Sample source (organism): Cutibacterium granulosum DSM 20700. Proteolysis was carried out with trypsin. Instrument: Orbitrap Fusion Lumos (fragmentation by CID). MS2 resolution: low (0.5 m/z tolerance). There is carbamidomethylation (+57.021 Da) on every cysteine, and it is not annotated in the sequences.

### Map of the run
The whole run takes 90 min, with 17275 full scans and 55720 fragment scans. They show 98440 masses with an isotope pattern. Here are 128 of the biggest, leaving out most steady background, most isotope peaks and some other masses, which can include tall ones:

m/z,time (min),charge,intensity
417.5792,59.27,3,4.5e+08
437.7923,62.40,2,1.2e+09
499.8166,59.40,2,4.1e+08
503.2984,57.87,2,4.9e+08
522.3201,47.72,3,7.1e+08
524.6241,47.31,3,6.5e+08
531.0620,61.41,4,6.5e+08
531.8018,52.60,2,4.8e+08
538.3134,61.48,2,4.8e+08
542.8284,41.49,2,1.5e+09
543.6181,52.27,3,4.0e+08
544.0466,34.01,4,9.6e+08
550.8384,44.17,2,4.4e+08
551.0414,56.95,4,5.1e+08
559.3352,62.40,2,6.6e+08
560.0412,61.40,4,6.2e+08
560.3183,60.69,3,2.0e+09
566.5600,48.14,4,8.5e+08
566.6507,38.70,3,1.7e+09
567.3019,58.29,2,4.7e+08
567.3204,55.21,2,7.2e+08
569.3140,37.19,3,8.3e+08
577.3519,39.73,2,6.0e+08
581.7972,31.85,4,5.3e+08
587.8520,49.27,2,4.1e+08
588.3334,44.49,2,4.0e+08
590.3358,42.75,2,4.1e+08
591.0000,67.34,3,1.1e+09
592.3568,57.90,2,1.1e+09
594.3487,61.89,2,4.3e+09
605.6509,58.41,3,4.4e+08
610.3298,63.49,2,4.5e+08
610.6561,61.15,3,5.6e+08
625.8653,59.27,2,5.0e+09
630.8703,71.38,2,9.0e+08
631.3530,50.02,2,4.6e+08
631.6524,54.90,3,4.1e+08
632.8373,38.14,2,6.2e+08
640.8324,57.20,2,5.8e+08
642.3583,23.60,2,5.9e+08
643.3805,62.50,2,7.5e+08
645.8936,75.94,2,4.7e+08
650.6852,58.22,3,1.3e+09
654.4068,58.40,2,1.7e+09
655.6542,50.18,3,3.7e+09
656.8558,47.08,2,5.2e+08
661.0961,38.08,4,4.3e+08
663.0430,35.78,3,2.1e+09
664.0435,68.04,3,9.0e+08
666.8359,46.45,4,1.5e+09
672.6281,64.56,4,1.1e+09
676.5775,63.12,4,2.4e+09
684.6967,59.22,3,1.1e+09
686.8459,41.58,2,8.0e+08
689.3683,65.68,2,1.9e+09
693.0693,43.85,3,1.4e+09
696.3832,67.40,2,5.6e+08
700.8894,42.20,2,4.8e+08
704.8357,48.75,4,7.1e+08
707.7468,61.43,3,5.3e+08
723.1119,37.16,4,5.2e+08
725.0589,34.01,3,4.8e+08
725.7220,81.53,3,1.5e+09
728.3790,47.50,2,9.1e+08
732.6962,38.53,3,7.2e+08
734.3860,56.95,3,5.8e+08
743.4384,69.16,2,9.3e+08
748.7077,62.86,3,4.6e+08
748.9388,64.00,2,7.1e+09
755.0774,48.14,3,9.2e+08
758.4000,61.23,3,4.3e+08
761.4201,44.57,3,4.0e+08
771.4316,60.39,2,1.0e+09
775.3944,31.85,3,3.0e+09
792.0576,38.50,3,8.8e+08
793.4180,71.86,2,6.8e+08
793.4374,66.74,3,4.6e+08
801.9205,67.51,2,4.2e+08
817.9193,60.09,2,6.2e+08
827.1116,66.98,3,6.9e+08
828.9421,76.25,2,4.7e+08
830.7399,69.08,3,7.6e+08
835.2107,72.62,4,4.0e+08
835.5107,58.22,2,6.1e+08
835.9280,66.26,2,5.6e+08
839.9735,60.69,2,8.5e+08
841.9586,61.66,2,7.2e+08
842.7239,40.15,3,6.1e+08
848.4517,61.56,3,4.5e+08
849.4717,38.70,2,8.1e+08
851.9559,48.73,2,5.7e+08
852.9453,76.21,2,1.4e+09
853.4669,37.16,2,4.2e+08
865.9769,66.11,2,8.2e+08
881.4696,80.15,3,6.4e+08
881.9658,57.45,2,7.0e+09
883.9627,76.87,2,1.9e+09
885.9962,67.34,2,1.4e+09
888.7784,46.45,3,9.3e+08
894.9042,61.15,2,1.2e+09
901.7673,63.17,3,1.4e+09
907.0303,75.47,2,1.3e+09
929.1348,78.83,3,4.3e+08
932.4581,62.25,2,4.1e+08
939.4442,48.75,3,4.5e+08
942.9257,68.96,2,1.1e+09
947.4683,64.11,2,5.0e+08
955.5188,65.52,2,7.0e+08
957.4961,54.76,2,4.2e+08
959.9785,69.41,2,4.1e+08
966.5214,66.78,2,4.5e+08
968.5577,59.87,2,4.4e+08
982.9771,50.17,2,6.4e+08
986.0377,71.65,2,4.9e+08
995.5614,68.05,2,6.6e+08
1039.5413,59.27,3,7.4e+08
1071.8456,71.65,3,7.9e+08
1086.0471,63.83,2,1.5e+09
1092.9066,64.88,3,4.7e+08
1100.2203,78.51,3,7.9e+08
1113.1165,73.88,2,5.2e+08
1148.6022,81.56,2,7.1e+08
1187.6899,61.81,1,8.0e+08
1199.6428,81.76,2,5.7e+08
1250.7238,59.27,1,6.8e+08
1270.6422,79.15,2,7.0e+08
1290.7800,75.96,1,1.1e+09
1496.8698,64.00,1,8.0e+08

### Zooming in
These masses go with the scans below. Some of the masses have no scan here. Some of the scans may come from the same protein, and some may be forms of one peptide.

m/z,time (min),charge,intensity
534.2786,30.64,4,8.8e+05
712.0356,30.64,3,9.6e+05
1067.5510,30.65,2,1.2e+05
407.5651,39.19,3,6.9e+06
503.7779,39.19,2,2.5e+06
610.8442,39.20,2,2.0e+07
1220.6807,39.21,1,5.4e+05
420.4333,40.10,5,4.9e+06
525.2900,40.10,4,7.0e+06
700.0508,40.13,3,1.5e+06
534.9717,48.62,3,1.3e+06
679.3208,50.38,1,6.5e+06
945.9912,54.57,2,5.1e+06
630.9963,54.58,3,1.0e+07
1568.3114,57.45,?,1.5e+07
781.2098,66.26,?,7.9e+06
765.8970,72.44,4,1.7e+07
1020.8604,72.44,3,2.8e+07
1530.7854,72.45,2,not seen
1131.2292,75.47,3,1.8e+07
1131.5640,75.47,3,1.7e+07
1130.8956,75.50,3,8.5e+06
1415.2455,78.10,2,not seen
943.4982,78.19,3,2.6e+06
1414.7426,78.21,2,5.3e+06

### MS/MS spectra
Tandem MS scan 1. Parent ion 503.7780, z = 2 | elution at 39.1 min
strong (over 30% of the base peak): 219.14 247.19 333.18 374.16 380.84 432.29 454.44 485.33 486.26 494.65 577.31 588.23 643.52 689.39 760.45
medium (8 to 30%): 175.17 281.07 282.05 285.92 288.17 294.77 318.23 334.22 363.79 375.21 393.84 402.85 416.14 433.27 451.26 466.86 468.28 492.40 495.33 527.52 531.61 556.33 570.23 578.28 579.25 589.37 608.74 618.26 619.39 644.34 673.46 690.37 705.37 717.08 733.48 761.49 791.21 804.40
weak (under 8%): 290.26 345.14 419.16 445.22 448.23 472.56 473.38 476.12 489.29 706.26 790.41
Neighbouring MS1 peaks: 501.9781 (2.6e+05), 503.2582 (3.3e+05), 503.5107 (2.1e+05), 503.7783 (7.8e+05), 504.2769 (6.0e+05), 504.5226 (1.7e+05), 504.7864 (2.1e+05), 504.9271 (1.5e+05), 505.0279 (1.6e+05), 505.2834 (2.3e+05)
Ranking:
- VFATHYLR: 0.99
From: ABC transporter ATP-binding protein (H641_08742, U1F8P0)
Peak assignments: 760.45 [y6], 380.84 [y6++], 494.65 [precursor-H2O++], 454.44 [y7++], 588.23 [y4], 689.39 [y5], 219.14 [a2], 247.19 [b2], 451.26 [y3], 761.49 [y6 M+1], 288.17 [y2], 690.37 [y5 M+1], 175.17 [y1], 556.33 [b5], 318.23 [b3], 589.37 [y4 M+1], 294.77 [y4++], 345.14 [y5++], 445.22 [y7-H2O++], 419.16 [b4], 290.26 [a3]

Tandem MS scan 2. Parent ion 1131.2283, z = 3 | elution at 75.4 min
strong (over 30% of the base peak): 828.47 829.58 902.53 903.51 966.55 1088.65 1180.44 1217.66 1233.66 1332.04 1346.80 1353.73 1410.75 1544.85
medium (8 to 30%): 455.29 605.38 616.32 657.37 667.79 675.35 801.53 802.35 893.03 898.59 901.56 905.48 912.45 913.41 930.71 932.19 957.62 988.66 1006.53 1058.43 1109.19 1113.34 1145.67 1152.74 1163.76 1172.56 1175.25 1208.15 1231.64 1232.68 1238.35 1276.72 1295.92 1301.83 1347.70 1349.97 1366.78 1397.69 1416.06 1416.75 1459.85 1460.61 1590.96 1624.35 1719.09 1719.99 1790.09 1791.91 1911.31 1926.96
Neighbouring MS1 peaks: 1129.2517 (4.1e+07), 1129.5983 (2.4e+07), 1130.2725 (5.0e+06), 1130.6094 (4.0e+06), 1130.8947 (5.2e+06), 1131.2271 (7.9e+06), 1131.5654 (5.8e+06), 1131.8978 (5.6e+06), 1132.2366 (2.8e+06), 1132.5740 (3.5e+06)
Ranking:
- ETLEVIAAAHGASDHVAQMIEEWNLADIAGTK at M+1: 0.85
From: ABC transporter ATP-binding protein (H641_08742, U1F8P0)
Peak assignments: 1088.65 [y10], 1217.66 [y11], 902.53 [y9], 1353.73 [y26++], 1346.80 [y12], 966.55 [b19++], 903.51 [y9 M+1], 1145.67 [b12-H2O], 957.62 [b19-H2O++], 675.35 [y7], 1459.85 [y13 or y28++], 1163.76 [b12], 1590.96 [y14], 657.37 [y7-H2O], 801.53 [b16++], 1232.68 [b13-H2O], 898.59 [b9], 455.29 [b4-H2O], 1238.35 [y23-H2O++]

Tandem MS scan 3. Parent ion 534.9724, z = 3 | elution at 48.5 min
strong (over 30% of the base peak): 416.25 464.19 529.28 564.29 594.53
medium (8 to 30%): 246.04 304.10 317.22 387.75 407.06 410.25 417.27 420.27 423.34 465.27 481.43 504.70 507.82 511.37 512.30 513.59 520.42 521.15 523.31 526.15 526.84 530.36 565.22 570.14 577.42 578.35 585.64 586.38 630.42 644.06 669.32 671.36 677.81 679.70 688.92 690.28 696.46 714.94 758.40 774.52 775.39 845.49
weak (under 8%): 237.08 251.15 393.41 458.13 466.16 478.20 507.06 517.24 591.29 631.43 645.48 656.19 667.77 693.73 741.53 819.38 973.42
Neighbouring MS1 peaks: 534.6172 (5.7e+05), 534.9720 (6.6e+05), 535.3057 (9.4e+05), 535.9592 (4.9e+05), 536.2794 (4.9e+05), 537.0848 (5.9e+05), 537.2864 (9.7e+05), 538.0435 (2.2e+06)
Ranking:
- HDPTIPLAQTIVAAR: 0.99
From: Allantoate amidohydrolase (H641_04856, U1GFG6)
Peak assignments: 416.25 [y4], 594.53 [b11++], 564.29 [b5], 520.42 [y10++], 644.06 [b12++], 317.22 [y3], 630.42 [y6], 679.70 [b13++], 246.04 [y2], 714.94 [b14++], 512.30 [y5-NH3], 758.40 [y7], 417.27 [y4 M+1], 511.37 [y5-H2O or y10-H2O++], 423.34 [b8++], 774.52 [b7], 845.49 [b8], 387.75 [b7++], 631.43 [y6 M+1], 478.20 [b9-H2O++], 973.42 [b9]

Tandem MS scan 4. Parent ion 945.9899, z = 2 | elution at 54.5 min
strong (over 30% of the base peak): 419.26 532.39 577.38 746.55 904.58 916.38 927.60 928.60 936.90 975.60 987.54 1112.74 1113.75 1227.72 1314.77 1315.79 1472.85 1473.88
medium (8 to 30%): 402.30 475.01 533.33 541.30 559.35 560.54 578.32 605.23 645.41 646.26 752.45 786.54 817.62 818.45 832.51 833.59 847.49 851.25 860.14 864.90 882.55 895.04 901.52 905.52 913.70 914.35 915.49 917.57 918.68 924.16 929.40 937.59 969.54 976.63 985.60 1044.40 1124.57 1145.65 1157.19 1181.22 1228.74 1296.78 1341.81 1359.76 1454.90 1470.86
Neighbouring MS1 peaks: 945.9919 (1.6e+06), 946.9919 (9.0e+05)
Ranking:
- ATFTGVSDHAGTTLLPFR: 0.99
From: Allantoate amidohydrolase (H641_04856, U1GFG6)
Peak assignments: 419.26 [y3], 1314.77 [y12], 1472.85 [b15], 904.58 [y8], 936.90 [precursor-H2O++], 1315.79 [y12 M+1], 1112.74 [y10], 975.60 [y9], 746.55 [y6], 916.38 [b9], 532.39 [y4], 987.54 [b10], 1473.88 [b15 M+1], 1227.72 [y11], 1113.75 [y10 M+1], 577.38 [b6], 1228.74 [y11 M+1], 786.54 [y15++], 976.63 [y9 M+1], 1359.76 [b14], 860.14 [y16++], 645.41 [y5], 559.35 [b6-H2O], 905.52 [y8 M+1], 917.57 [b9 M+1], 1044.40 [b11], 1470.86 [y14], 1145.65 [b12], 1296.78 [y12-H2O], 1341.81 [b14-H2O], 578.32 [b6 M+1], 847.49 [y7], 533.33 [y4 M+1], 969.54 [b10-H2O], 402.30 [y3-NH3], 560.54 [b6-H2O M+1], 646.26 [y5 M+1]

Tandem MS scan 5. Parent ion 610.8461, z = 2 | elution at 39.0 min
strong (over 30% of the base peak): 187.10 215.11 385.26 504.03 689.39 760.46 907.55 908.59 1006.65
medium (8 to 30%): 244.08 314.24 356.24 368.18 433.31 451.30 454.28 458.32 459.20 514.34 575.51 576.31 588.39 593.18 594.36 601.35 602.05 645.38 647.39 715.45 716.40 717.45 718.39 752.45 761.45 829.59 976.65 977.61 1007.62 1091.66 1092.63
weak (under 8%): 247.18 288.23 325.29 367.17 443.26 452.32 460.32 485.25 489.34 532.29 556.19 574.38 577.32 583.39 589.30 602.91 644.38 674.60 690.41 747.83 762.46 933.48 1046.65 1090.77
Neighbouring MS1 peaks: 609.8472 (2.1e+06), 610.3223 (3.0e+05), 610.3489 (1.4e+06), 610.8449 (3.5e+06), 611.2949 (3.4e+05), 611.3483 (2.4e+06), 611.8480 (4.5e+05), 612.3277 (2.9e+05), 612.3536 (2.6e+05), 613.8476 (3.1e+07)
Relative to scan 1, this peptide measures about 214.14 Da heavier. The two peak together, so the shorter may have broken off the longer in the ion source. Shared peaks include scan 1's y2, y3, y4, y5, y6 and y7++. Moved by the same mass: that scan's b3 to 532.29 (b5 here).
Ranking:
- TIVFATHYLR: 0.99
From: ABC transporter ATP-binding protein (H641_08742, U1F8P0)
Peak assignments: 504.03 [y8++], 907.55 [y7], 689.39 [y5], 760.46 [y6], 1006.65 [y8], 215.11 [b2], 187.10 [a2], 908.59 [y7 M+1], 588.39 [y4], 602.05 [precursor-H2O++], 451.30 [y3], 1007.62 [y8 M+1], 761.45 [y6 M+1], 314.24 [b3], 454.28 [y7++], 433.31 [a4 or y3-H2O], 514.34 [b5-H2O], 752.45 [b7-H2O], 933.48 [b8], 1046.65 [b9], 452.32 [y3 M+1], 690.41 [y5 M+1], 589.30 [y4 M+1], 443.26 [b4-H2O], 532.29 [b5], 288.23 [y2]

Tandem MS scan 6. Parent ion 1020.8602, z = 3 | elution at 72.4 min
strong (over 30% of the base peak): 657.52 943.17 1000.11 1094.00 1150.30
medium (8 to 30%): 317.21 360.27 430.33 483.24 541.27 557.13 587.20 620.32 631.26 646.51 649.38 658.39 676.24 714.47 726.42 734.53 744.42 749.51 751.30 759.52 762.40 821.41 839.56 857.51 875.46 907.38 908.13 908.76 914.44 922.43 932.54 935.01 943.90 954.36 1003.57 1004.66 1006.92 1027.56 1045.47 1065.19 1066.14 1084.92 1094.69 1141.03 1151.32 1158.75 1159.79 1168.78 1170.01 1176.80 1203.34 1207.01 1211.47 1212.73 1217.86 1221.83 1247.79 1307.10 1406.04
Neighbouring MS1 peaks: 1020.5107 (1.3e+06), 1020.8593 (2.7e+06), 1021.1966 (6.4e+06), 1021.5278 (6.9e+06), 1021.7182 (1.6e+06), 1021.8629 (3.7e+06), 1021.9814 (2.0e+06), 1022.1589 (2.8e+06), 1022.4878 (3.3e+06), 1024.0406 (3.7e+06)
Ranking:
- STTIDMILGMIAPTHGTVSVLGHAPQDAAR: 0.90
From: ABC transporter ATP-binding protein (H641_08742, U1F8P0)
Peak assignments: 1094.00 [y22++], 1150.30 [y23++], 943.17 [y19++], 657.52 [y6], 744.42 [b7-H2O], 1065.19 [y21++], 1176.80 [b11], 1207.01 [y24++], 857.51 [b8-H2O], 875.46 [b8], 1221.83 [y12], 762.40 [b7], 317.21 [y3], 932.54 [b9], 922.43 [y9], 649.38 [b6], 658.39 [y6 M+1], 1247.79 [b12]

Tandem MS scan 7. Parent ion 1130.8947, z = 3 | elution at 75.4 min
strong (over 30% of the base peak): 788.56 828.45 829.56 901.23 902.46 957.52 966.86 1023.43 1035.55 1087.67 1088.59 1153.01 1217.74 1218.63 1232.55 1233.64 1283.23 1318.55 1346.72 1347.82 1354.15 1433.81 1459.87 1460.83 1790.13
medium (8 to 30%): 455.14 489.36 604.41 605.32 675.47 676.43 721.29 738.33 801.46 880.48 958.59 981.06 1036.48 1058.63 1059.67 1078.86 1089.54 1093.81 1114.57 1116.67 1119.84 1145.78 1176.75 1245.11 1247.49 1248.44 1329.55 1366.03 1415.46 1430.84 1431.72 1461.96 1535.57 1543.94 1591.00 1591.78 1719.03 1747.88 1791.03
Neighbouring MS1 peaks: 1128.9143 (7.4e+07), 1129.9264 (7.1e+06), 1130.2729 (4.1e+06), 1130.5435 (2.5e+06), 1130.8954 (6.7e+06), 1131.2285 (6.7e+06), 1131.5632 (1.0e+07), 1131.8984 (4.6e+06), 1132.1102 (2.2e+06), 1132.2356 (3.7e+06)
Ranking:
- ETLEVIAAAHGASDHVAQMIEEWNLADIAGTK: 0.99
From: ABC transporter ATP-binding protein (H641_08742, U1F8P0)
Peak assignments: 1346.72 [y12], 902.46 [y9], 966.86 [b19++], 1088.59 [y10], 1347.82 [y12 M+1], 788.56 [y8], 1459.87 [y13], 1790.13 [y16], 1354.15 [y26++], 1318.55 [y25++], 1023.43 [b20++], 1217.74 [y11], 1087.67 [b21++], 901.23 [b18++], 957.52 [b19-H2O++], 1460.83 [y13 M+1], 1035.55 [b10], 604.41 [y6], 880.48 [b9-H2O], 1089.54 [y10 M+1], 1543.94 [b29++], 1591.00 [y14], 1145.78 [b12-H2O], 1245.11 [b23++], 489.36 [y5], 675.47 [y7], 1078.86 [b21-H2O++], 801.46 [b16++], 1247.49 [y23++], 1719.03 [y15], 1791.03 [y16 M+1], 1114.57 [y20++]

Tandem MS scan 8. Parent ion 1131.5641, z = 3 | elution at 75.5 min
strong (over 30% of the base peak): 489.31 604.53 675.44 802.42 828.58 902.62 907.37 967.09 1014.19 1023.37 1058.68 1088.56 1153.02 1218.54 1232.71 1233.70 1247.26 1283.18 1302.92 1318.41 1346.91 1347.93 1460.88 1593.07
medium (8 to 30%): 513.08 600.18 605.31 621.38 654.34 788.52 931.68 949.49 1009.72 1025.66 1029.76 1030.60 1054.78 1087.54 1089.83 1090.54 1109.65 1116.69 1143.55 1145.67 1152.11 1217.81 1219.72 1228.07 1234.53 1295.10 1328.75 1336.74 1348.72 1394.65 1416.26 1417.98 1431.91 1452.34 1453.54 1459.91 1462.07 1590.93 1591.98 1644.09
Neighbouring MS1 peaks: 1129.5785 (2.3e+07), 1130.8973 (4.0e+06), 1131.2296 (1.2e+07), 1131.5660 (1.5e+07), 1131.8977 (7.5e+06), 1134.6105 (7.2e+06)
Ranking:
- ETLEVIAAAHGASDHVAQ(+0.98)MIEEWNLADIAGTK at M+1: 0.60
- ETLEVIAAAHGASDHVAQMIEEWNLADIAGTK at M+2: 0.15
- ETLEVIAAAHGASDHVAQMIEEWN(+0.98)LADIAGTK at M+1: 0.10
A deamidated peptide is hard to tell from a heavier isotope of the unmodified one.
From: ABC transporter ATP-binding protein (H641_08742, U1F8P0)
Peak assignments, taking the likeliest candidate: 967.09 [b19++], 1346.91 [y12], 1014.19 [y18++], 902.62 [y9], 1023.37 [b20++], 1283.18 [y24++], 489.31 [y5], 604.53 [y6], 675.44 [y7], 1302.92 [b24++], 1232.71 [b13-H2O], 1153.02 [b22++], 1217.81 [y11], 1452.34 [b27++], 788.52 [y8], 1145.67 [b12-H2O], 1590.93 [y14], 1459.91 [y13], 1054.78 [y30+++], 1591.98 [y14 M+1], 1394.65 [b26++], 1328.75 [y12-H2O]

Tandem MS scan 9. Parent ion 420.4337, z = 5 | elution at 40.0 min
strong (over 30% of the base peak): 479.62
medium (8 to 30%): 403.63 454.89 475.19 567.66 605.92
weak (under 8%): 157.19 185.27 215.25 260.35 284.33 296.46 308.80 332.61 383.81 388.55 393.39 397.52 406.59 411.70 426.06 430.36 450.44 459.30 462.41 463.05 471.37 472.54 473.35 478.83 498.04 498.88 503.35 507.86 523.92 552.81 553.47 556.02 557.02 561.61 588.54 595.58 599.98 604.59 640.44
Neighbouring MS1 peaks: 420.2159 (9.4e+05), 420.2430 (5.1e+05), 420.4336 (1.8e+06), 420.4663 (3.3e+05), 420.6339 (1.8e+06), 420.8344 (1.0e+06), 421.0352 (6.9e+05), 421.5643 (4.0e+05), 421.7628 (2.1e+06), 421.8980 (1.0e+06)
Ranking:
- ALVDMGHPLAVASAVRPHTR: 0.99
From: Allantoate amidohydrolase (H641_04856, U1GFG6)
Peak assignments: 567.66 [y16+++], 605.92 [y17+++], 185.27 [b2], 462.41 [y8++]

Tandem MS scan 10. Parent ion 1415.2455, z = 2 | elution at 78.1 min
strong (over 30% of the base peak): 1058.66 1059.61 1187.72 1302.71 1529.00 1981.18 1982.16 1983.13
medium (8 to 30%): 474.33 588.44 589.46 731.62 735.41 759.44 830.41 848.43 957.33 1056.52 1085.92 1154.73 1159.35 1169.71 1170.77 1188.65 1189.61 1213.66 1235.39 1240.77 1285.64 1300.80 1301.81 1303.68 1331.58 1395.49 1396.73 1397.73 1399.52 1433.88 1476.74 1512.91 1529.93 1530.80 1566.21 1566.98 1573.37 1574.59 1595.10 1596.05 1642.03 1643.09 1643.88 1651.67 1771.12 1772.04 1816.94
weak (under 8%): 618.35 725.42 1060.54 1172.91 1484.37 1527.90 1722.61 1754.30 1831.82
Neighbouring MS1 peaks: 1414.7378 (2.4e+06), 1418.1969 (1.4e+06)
Ranking:
- FAMALVSQPELIILDEPTTGLDVEAR at M+1: 0.50
- FAMALVSQ(+0.98)PELIILDEPTTGLDVEAR: 0.40
A deamidated peptide is hard to tell from a heavier isotope of the unmodified one.
From: ABC transporter ATP-binding protein (H641_08742, U1F8P0)
Peak assignments, taking the likeliest candidate: 1982.16 [y18 M+1], 1981.18 [y18], 1058.66 [y10], 1529.00 [y14], 1059.61 [y10 M+1], 1187.72 [y11 or b11], 1302.71 [y12], 1303.68 [y12 M+1], 1529.93 [y14 M+1], 848.43 [b8], 1169.71 [b11-H2O or y11-H2O], 1771.12 [b16], 1642.03 [b15 or y15], 759.44 [y7], 474.33 [y4], 1300.80 [b12], 1285.64 [y12-NH3], 1056.52 [b10-H2O]

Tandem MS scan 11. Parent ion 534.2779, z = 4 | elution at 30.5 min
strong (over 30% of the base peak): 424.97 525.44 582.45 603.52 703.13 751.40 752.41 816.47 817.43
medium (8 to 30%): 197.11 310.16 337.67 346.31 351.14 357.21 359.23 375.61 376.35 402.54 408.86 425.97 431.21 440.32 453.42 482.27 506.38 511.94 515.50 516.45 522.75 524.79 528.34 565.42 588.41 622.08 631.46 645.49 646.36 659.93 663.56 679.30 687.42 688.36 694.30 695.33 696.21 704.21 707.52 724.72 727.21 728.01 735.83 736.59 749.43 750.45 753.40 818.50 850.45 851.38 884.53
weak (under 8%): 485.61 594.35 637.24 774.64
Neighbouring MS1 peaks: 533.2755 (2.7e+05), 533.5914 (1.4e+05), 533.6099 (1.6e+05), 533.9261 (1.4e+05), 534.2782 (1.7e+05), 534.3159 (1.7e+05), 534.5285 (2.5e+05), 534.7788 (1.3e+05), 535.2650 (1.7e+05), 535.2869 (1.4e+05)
Ranking:
- SATPRPGHTDNAIEVNDLVK: 0.90
From: ABC transporter ATP-binding protein (H641_08742, U1F8P0)
Peak assignments: 603.52 [b12++], 816.47 [y7], 817.43 [y7 M+1], 687.42 [y6], 453.42 [b9++], 659.93 [b13++], 588.41 [y5], 688.36 [y6 M+1], 359.23 [y3], 357.21 [b4], 594.35 [b12-H2O++]

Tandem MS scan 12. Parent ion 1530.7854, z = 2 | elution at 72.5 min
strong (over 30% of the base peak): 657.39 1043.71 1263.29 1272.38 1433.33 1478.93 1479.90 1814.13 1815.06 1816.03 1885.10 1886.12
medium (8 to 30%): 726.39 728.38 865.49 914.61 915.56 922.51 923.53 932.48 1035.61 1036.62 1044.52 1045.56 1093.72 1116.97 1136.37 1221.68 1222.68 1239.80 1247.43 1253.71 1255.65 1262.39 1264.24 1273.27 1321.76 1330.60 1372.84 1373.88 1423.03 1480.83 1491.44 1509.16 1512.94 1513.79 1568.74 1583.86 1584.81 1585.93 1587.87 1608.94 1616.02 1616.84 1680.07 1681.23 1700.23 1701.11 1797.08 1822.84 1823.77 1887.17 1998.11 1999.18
Same neutral mass as scan 6, at another charge and at about the same time. Shared peaks include that scan's b9, y6, y9, y12 and y22++.
Ranking:
- STTIDMILGMIAPTHGTVSVLGHAPQDAAR: 0.99
From: ABC transporter ATP-binding protein (H641_08742, U1F8P0)
Peak assignments: 1815.06 [y18 M+1], 1814.13 [y18], 1886.12 [y19 M+1], 1885.10 [y19], 1479.90 [y15 M+1], 1478.93 [y15], 657.39 [y6], 1263.29 [y25-H2O++], 1272.38 [y25++], 1035.61 [y10], 1221.68 [y12], 728.38 [y7], 1999.18 [y20 M+1], 922.51 [y9], 1372.84 [b27++], 1998.11 [y20], 1616.02 [y16], 1222.68 [y12 M+1], 1036.62 [y10 M+1], 1093.72 [y22++], 865.49 [y8], 914.61 [b9-H2O], 932.48 [b9], 923.53 [y9 M+1]

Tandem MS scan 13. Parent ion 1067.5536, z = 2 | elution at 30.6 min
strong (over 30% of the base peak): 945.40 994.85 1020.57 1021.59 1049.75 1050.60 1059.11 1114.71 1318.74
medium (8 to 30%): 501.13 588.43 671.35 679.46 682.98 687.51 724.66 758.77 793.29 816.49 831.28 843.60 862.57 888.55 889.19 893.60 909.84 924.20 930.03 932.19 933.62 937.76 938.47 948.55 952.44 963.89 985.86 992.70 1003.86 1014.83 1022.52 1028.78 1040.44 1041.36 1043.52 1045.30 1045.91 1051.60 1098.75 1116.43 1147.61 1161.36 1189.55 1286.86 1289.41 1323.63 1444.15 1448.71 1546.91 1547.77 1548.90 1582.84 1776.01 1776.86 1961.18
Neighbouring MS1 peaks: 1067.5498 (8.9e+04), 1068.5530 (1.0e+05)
The same neutral mass as scan 11, in a different charge state and at about the same time. Recurring here: scan 11's y5, y6 and y7.
Ranking:
- SATPRPGHTDNAIEVNDLVK: 0.98
From: ABC transporter ATP-binding protein (H641_08742, U1F8P0)
Peak assignments: 1020.57 [b10], 945.40 [b18++], 1318.74 [b13], 994.85 [b19++], 1114.71 [y10], 1021.59 [b10 M+1], 1776.01 [b17], 816.49 [y7], 1546.91 [b15], 687.51 [y6], 724.66 [b14++], 888.55 [b9-NH3], 1547.77 [b15 M+1], 1776.86 [b17 M+1], 588.43 [y5]

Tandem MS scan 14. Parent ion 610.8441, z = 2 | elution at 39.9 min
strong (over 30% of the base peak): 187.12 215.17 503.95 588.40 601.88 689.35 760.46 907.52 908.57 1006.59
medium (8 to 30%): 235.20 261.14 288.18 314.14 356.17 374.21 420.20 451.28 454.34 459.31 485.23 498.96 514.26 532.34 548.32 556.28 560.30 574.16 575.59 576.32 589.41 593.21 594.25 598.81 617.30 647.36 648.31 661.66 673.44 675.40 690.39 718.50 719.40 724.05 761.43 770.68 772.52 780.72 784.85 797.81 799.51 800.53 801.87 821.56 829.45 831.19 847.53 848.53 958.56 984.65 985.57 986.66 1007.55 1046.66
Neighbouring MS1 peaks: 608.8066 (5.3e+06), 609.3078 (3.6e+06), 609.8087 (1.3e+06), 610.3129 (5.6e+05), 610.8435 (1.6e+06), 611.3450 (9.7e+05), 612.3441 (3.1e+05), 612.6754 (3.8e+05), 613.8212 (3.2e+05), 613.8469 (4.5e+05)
Same precursor as scan 5. The peaks in common include that scan's y3, y4, y5, y6, y7, y7++, y8 and y8++.
Ranking:
- TIVFATHYLR: 0.99
From: ABC transporter ATP-binding protein (H641_08742, U1F8P0)
Peak assignments: 503.95 [y8++], 907.52 [y7], 760.46 [y6], 601.88 [precursor-H2O++], 1006.59 [y8], 215.17 [b2], 187.12 [a2], 908.57 [y7 M+1], 588.40 [y4], 689.35 [y5], 451.28 [y3], 1007.55 [y8 M+1], 314.14 [b3], 454.34 [y7++], 761.43 [y6 M+1], 690.39 [y5 M+1], 514.26 [b5-H2O], 288.18 [y2], 532.34 [b5], 1046.66 [b9], 589.41 [y4 M+1]

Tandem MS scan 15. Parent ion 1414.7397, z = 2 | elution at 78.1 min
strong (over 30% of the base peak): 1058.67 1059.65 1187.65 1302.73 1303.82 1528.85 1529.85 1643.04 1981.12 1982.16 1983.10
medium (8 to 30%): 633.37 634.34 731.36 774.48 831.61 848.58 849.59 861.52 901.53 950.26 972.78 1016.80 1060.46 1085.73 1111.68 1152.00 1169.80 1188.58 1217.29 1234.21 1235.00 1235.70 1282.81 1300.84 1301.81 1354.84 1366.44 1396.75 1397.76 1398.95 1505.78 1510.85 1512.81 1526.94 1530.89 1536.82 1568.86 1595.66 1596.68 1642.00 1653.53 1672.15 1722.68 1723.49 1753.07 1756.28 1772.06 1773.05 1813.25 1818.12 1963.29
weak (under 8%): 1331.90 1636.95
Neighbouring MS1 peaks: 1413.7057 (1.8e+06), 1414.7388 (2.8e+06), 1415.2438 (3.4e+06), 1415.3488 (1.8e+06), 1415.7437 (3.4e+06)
Ranking:
- FAMALVSQPELIILDEPTTGLDVEAR: 0.90
From: ABC transporter ATP-binding protein (H641_08742, U1F8P0)
Peak assignments: 1982.16 [y18 M+1], 1981.12 [y18], 1058.67 [y10], 1187.65 [y11 or b11], 1302.73 [y12], 1528.85 [y14], 1303.82 [y12 M+1], 1059.65 [y10 M+1], 1642.00 [b15 or y15], 633.37 [b6], 1397.76 [y13-H2O], 848.58 [b8], 1282.81 [b12-H2O], 1396.75 [b13-NH3], 831.61 [b8-NH3], 634.34 [b6 M+1], 1300.84 [b12], 1526.94 [b14], 1510.85 [y14-H2O], 1398.95 [y13-H2O M+1], 1753.07 [b16-H2O]

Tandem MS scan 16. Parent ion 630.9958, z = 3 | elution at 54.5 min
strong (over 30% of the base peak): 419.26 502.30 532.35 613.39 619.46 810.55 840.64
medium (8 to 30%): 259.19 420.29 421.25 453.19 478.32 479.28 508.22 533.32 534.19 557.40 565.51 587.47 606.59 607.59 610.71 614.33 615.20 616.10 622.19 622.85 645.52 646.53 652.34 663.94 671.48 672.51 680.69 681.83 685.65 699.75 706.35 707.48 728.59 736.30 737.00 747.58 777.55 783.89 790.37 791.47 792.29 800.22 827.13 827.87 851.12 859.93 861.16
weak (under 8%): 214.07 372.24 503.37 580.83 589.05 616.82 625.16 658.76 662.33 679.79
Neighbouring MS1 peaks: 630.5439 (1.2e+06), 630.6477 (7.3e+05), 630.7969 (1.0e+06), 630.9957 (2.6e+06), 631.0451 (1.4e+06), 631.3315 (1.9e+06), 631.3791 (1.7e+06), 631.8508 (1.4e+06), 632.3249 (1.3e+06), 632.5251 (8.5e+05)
Same neutral mass as scan 4, in a different charge state and at about the same time. The peaks in common include scan 4's y3, y4, y5 and y16++.
Ranking:
- ATFTGVSDHAGTTLLPFR: 0.90
From: Allantoate amidohydrolase (H641_04856, U1GFG6)
Peak assignments: 532.35 [y4], 419.26 [y3], 645.52 [y5], 859.93 [y16++], 737.00 [b15++], 680.69 [b14++], 421.25 [b4], 707.48 [y13++], 420.29 [y3 M+1], 533.32 [y4 M+1], 478.32 [b5], 646.53 [y5 M+1], 625.16 [precursor-H2O+++]

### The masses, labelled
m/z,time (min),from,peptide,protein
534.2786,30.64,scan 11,SATPRPGHTDNAIEVNDLVK,ABC transporter ATP-binding protein (U1F8P0)
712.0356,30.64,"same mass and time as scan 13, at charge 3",SATPRPGHTDNAIEVNDLVK,ABC transporter ATP-binding protein (U1F8P0)
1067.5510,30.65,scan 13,SATPRPGHTDNAIEVNDLVK,ABC transporter ATP-binding protein (U1F8P0)
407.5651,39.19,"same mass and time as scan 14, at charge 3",TIVFATHYLR,ABC transporter ATP-binding protein (U1F8P0)
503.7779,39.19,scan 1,VFATHYLR,ABC transporter ATP-binding protein (U1F8P0)
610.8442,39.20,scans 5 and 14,TIVFATHYLR,ABC transporter ATP-binding protein (U1F8P0)
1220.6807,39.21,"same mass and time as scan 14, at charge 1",TIVFATHYLR,ABC transporter ATP-binding protein (U1F8P0)
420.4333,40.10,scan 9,ALVDMGHPLAVASAVRPHTR,Allantoate amidohydrolase (U1GFG6)
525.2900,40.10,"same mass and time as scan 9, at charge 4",ALVDMGHPLAVASAVRPHTR,Allantoate amidohydrolase (U1GFG6)
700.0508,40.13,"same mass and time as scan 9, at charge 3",ALVDMGHPLAVASAVRPHTR,Allantoate amidohydrolase (U1GFG6)
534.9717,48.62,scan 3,HDPTIPLAQTIVAAR,Allantoate amidohydrolase (U1GFG6)
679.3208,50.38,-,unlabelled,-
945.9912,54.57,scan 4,ATFTGVSDHAGTTLLPFR,Allantoate amidohydrolase (U1GFG6)
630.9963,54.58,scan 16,ATFTGVSDHAGTTLLPFR,Allantoate amidohydrolase (U1GFG6)
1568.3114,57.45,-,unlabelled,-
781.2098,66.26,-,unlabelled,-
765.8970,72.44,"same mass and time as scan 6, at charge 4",STTIDMILGMIAPTHGTVSVLGHAPQDAAR,ABC transporter ATP-binding protein (U1F8P0)
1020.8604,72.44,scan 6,STTIDMILGMIAPTHGTVSVLGHAPQDAAR,ABC transporter ATP-binding protein (U1F8P0)
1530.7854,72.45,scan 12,STTIDMILGMIAPTHGTVSVLGHAPQDAAR,ABC transporter ATP-binding protein (U1F8P0)
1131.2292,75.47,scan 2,ETLEVIAAAHGASDHVAQMIEEWNLADIAGTK at M+1,ABC transporter ATP-binding protein (U1F8P0)
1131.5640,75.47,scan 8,ETLEVIAAAHGASDHVAQ(+0.98)MIEEWNLADIAGTK at M+1 (uncertain),ABC transporter ATP-binding protein (U1F8P0)
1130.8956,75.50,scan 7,ETLEVIAAAHGASDHVAQMIEEWNLADIAGTK,ABC transporter ATP-binding protein (U1F8P0)
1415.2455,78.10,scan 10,FAMALVSQPELIILDEPTTGLDVEAR at M+1 (uncertain),ABC transporter ATP-binding protein (U1F8P0)
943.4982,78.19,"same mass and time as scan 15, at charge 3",FAMALVSQPELIILDEPTTGLDVEAR,ABC transporter ATP-binding protein (U1F8P0)
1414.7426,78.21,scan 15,FAMALVSQPELIILDEPTTGLDVEAR,ABC transporter ATP-binding protein (U1F8P0)

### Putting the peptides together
- Scans 1, 2, 5, 6, 7, 8, 10, 11, 12, 13, 14 and 15: 6 peptides of ABC transporter ATP-binding protein (H641_08742, U1F8P0). These scans cover residues 3-22, 59-88, 109-140, 154-179 and 195-204 of its 313 residues.
- Scans 3, 4, 9 and 16: 3 peptides of Allantoate amidohydrolase (H641_04856, U1GFG6). These scans cover residues 78-97 and 100-132 of its 200 residues.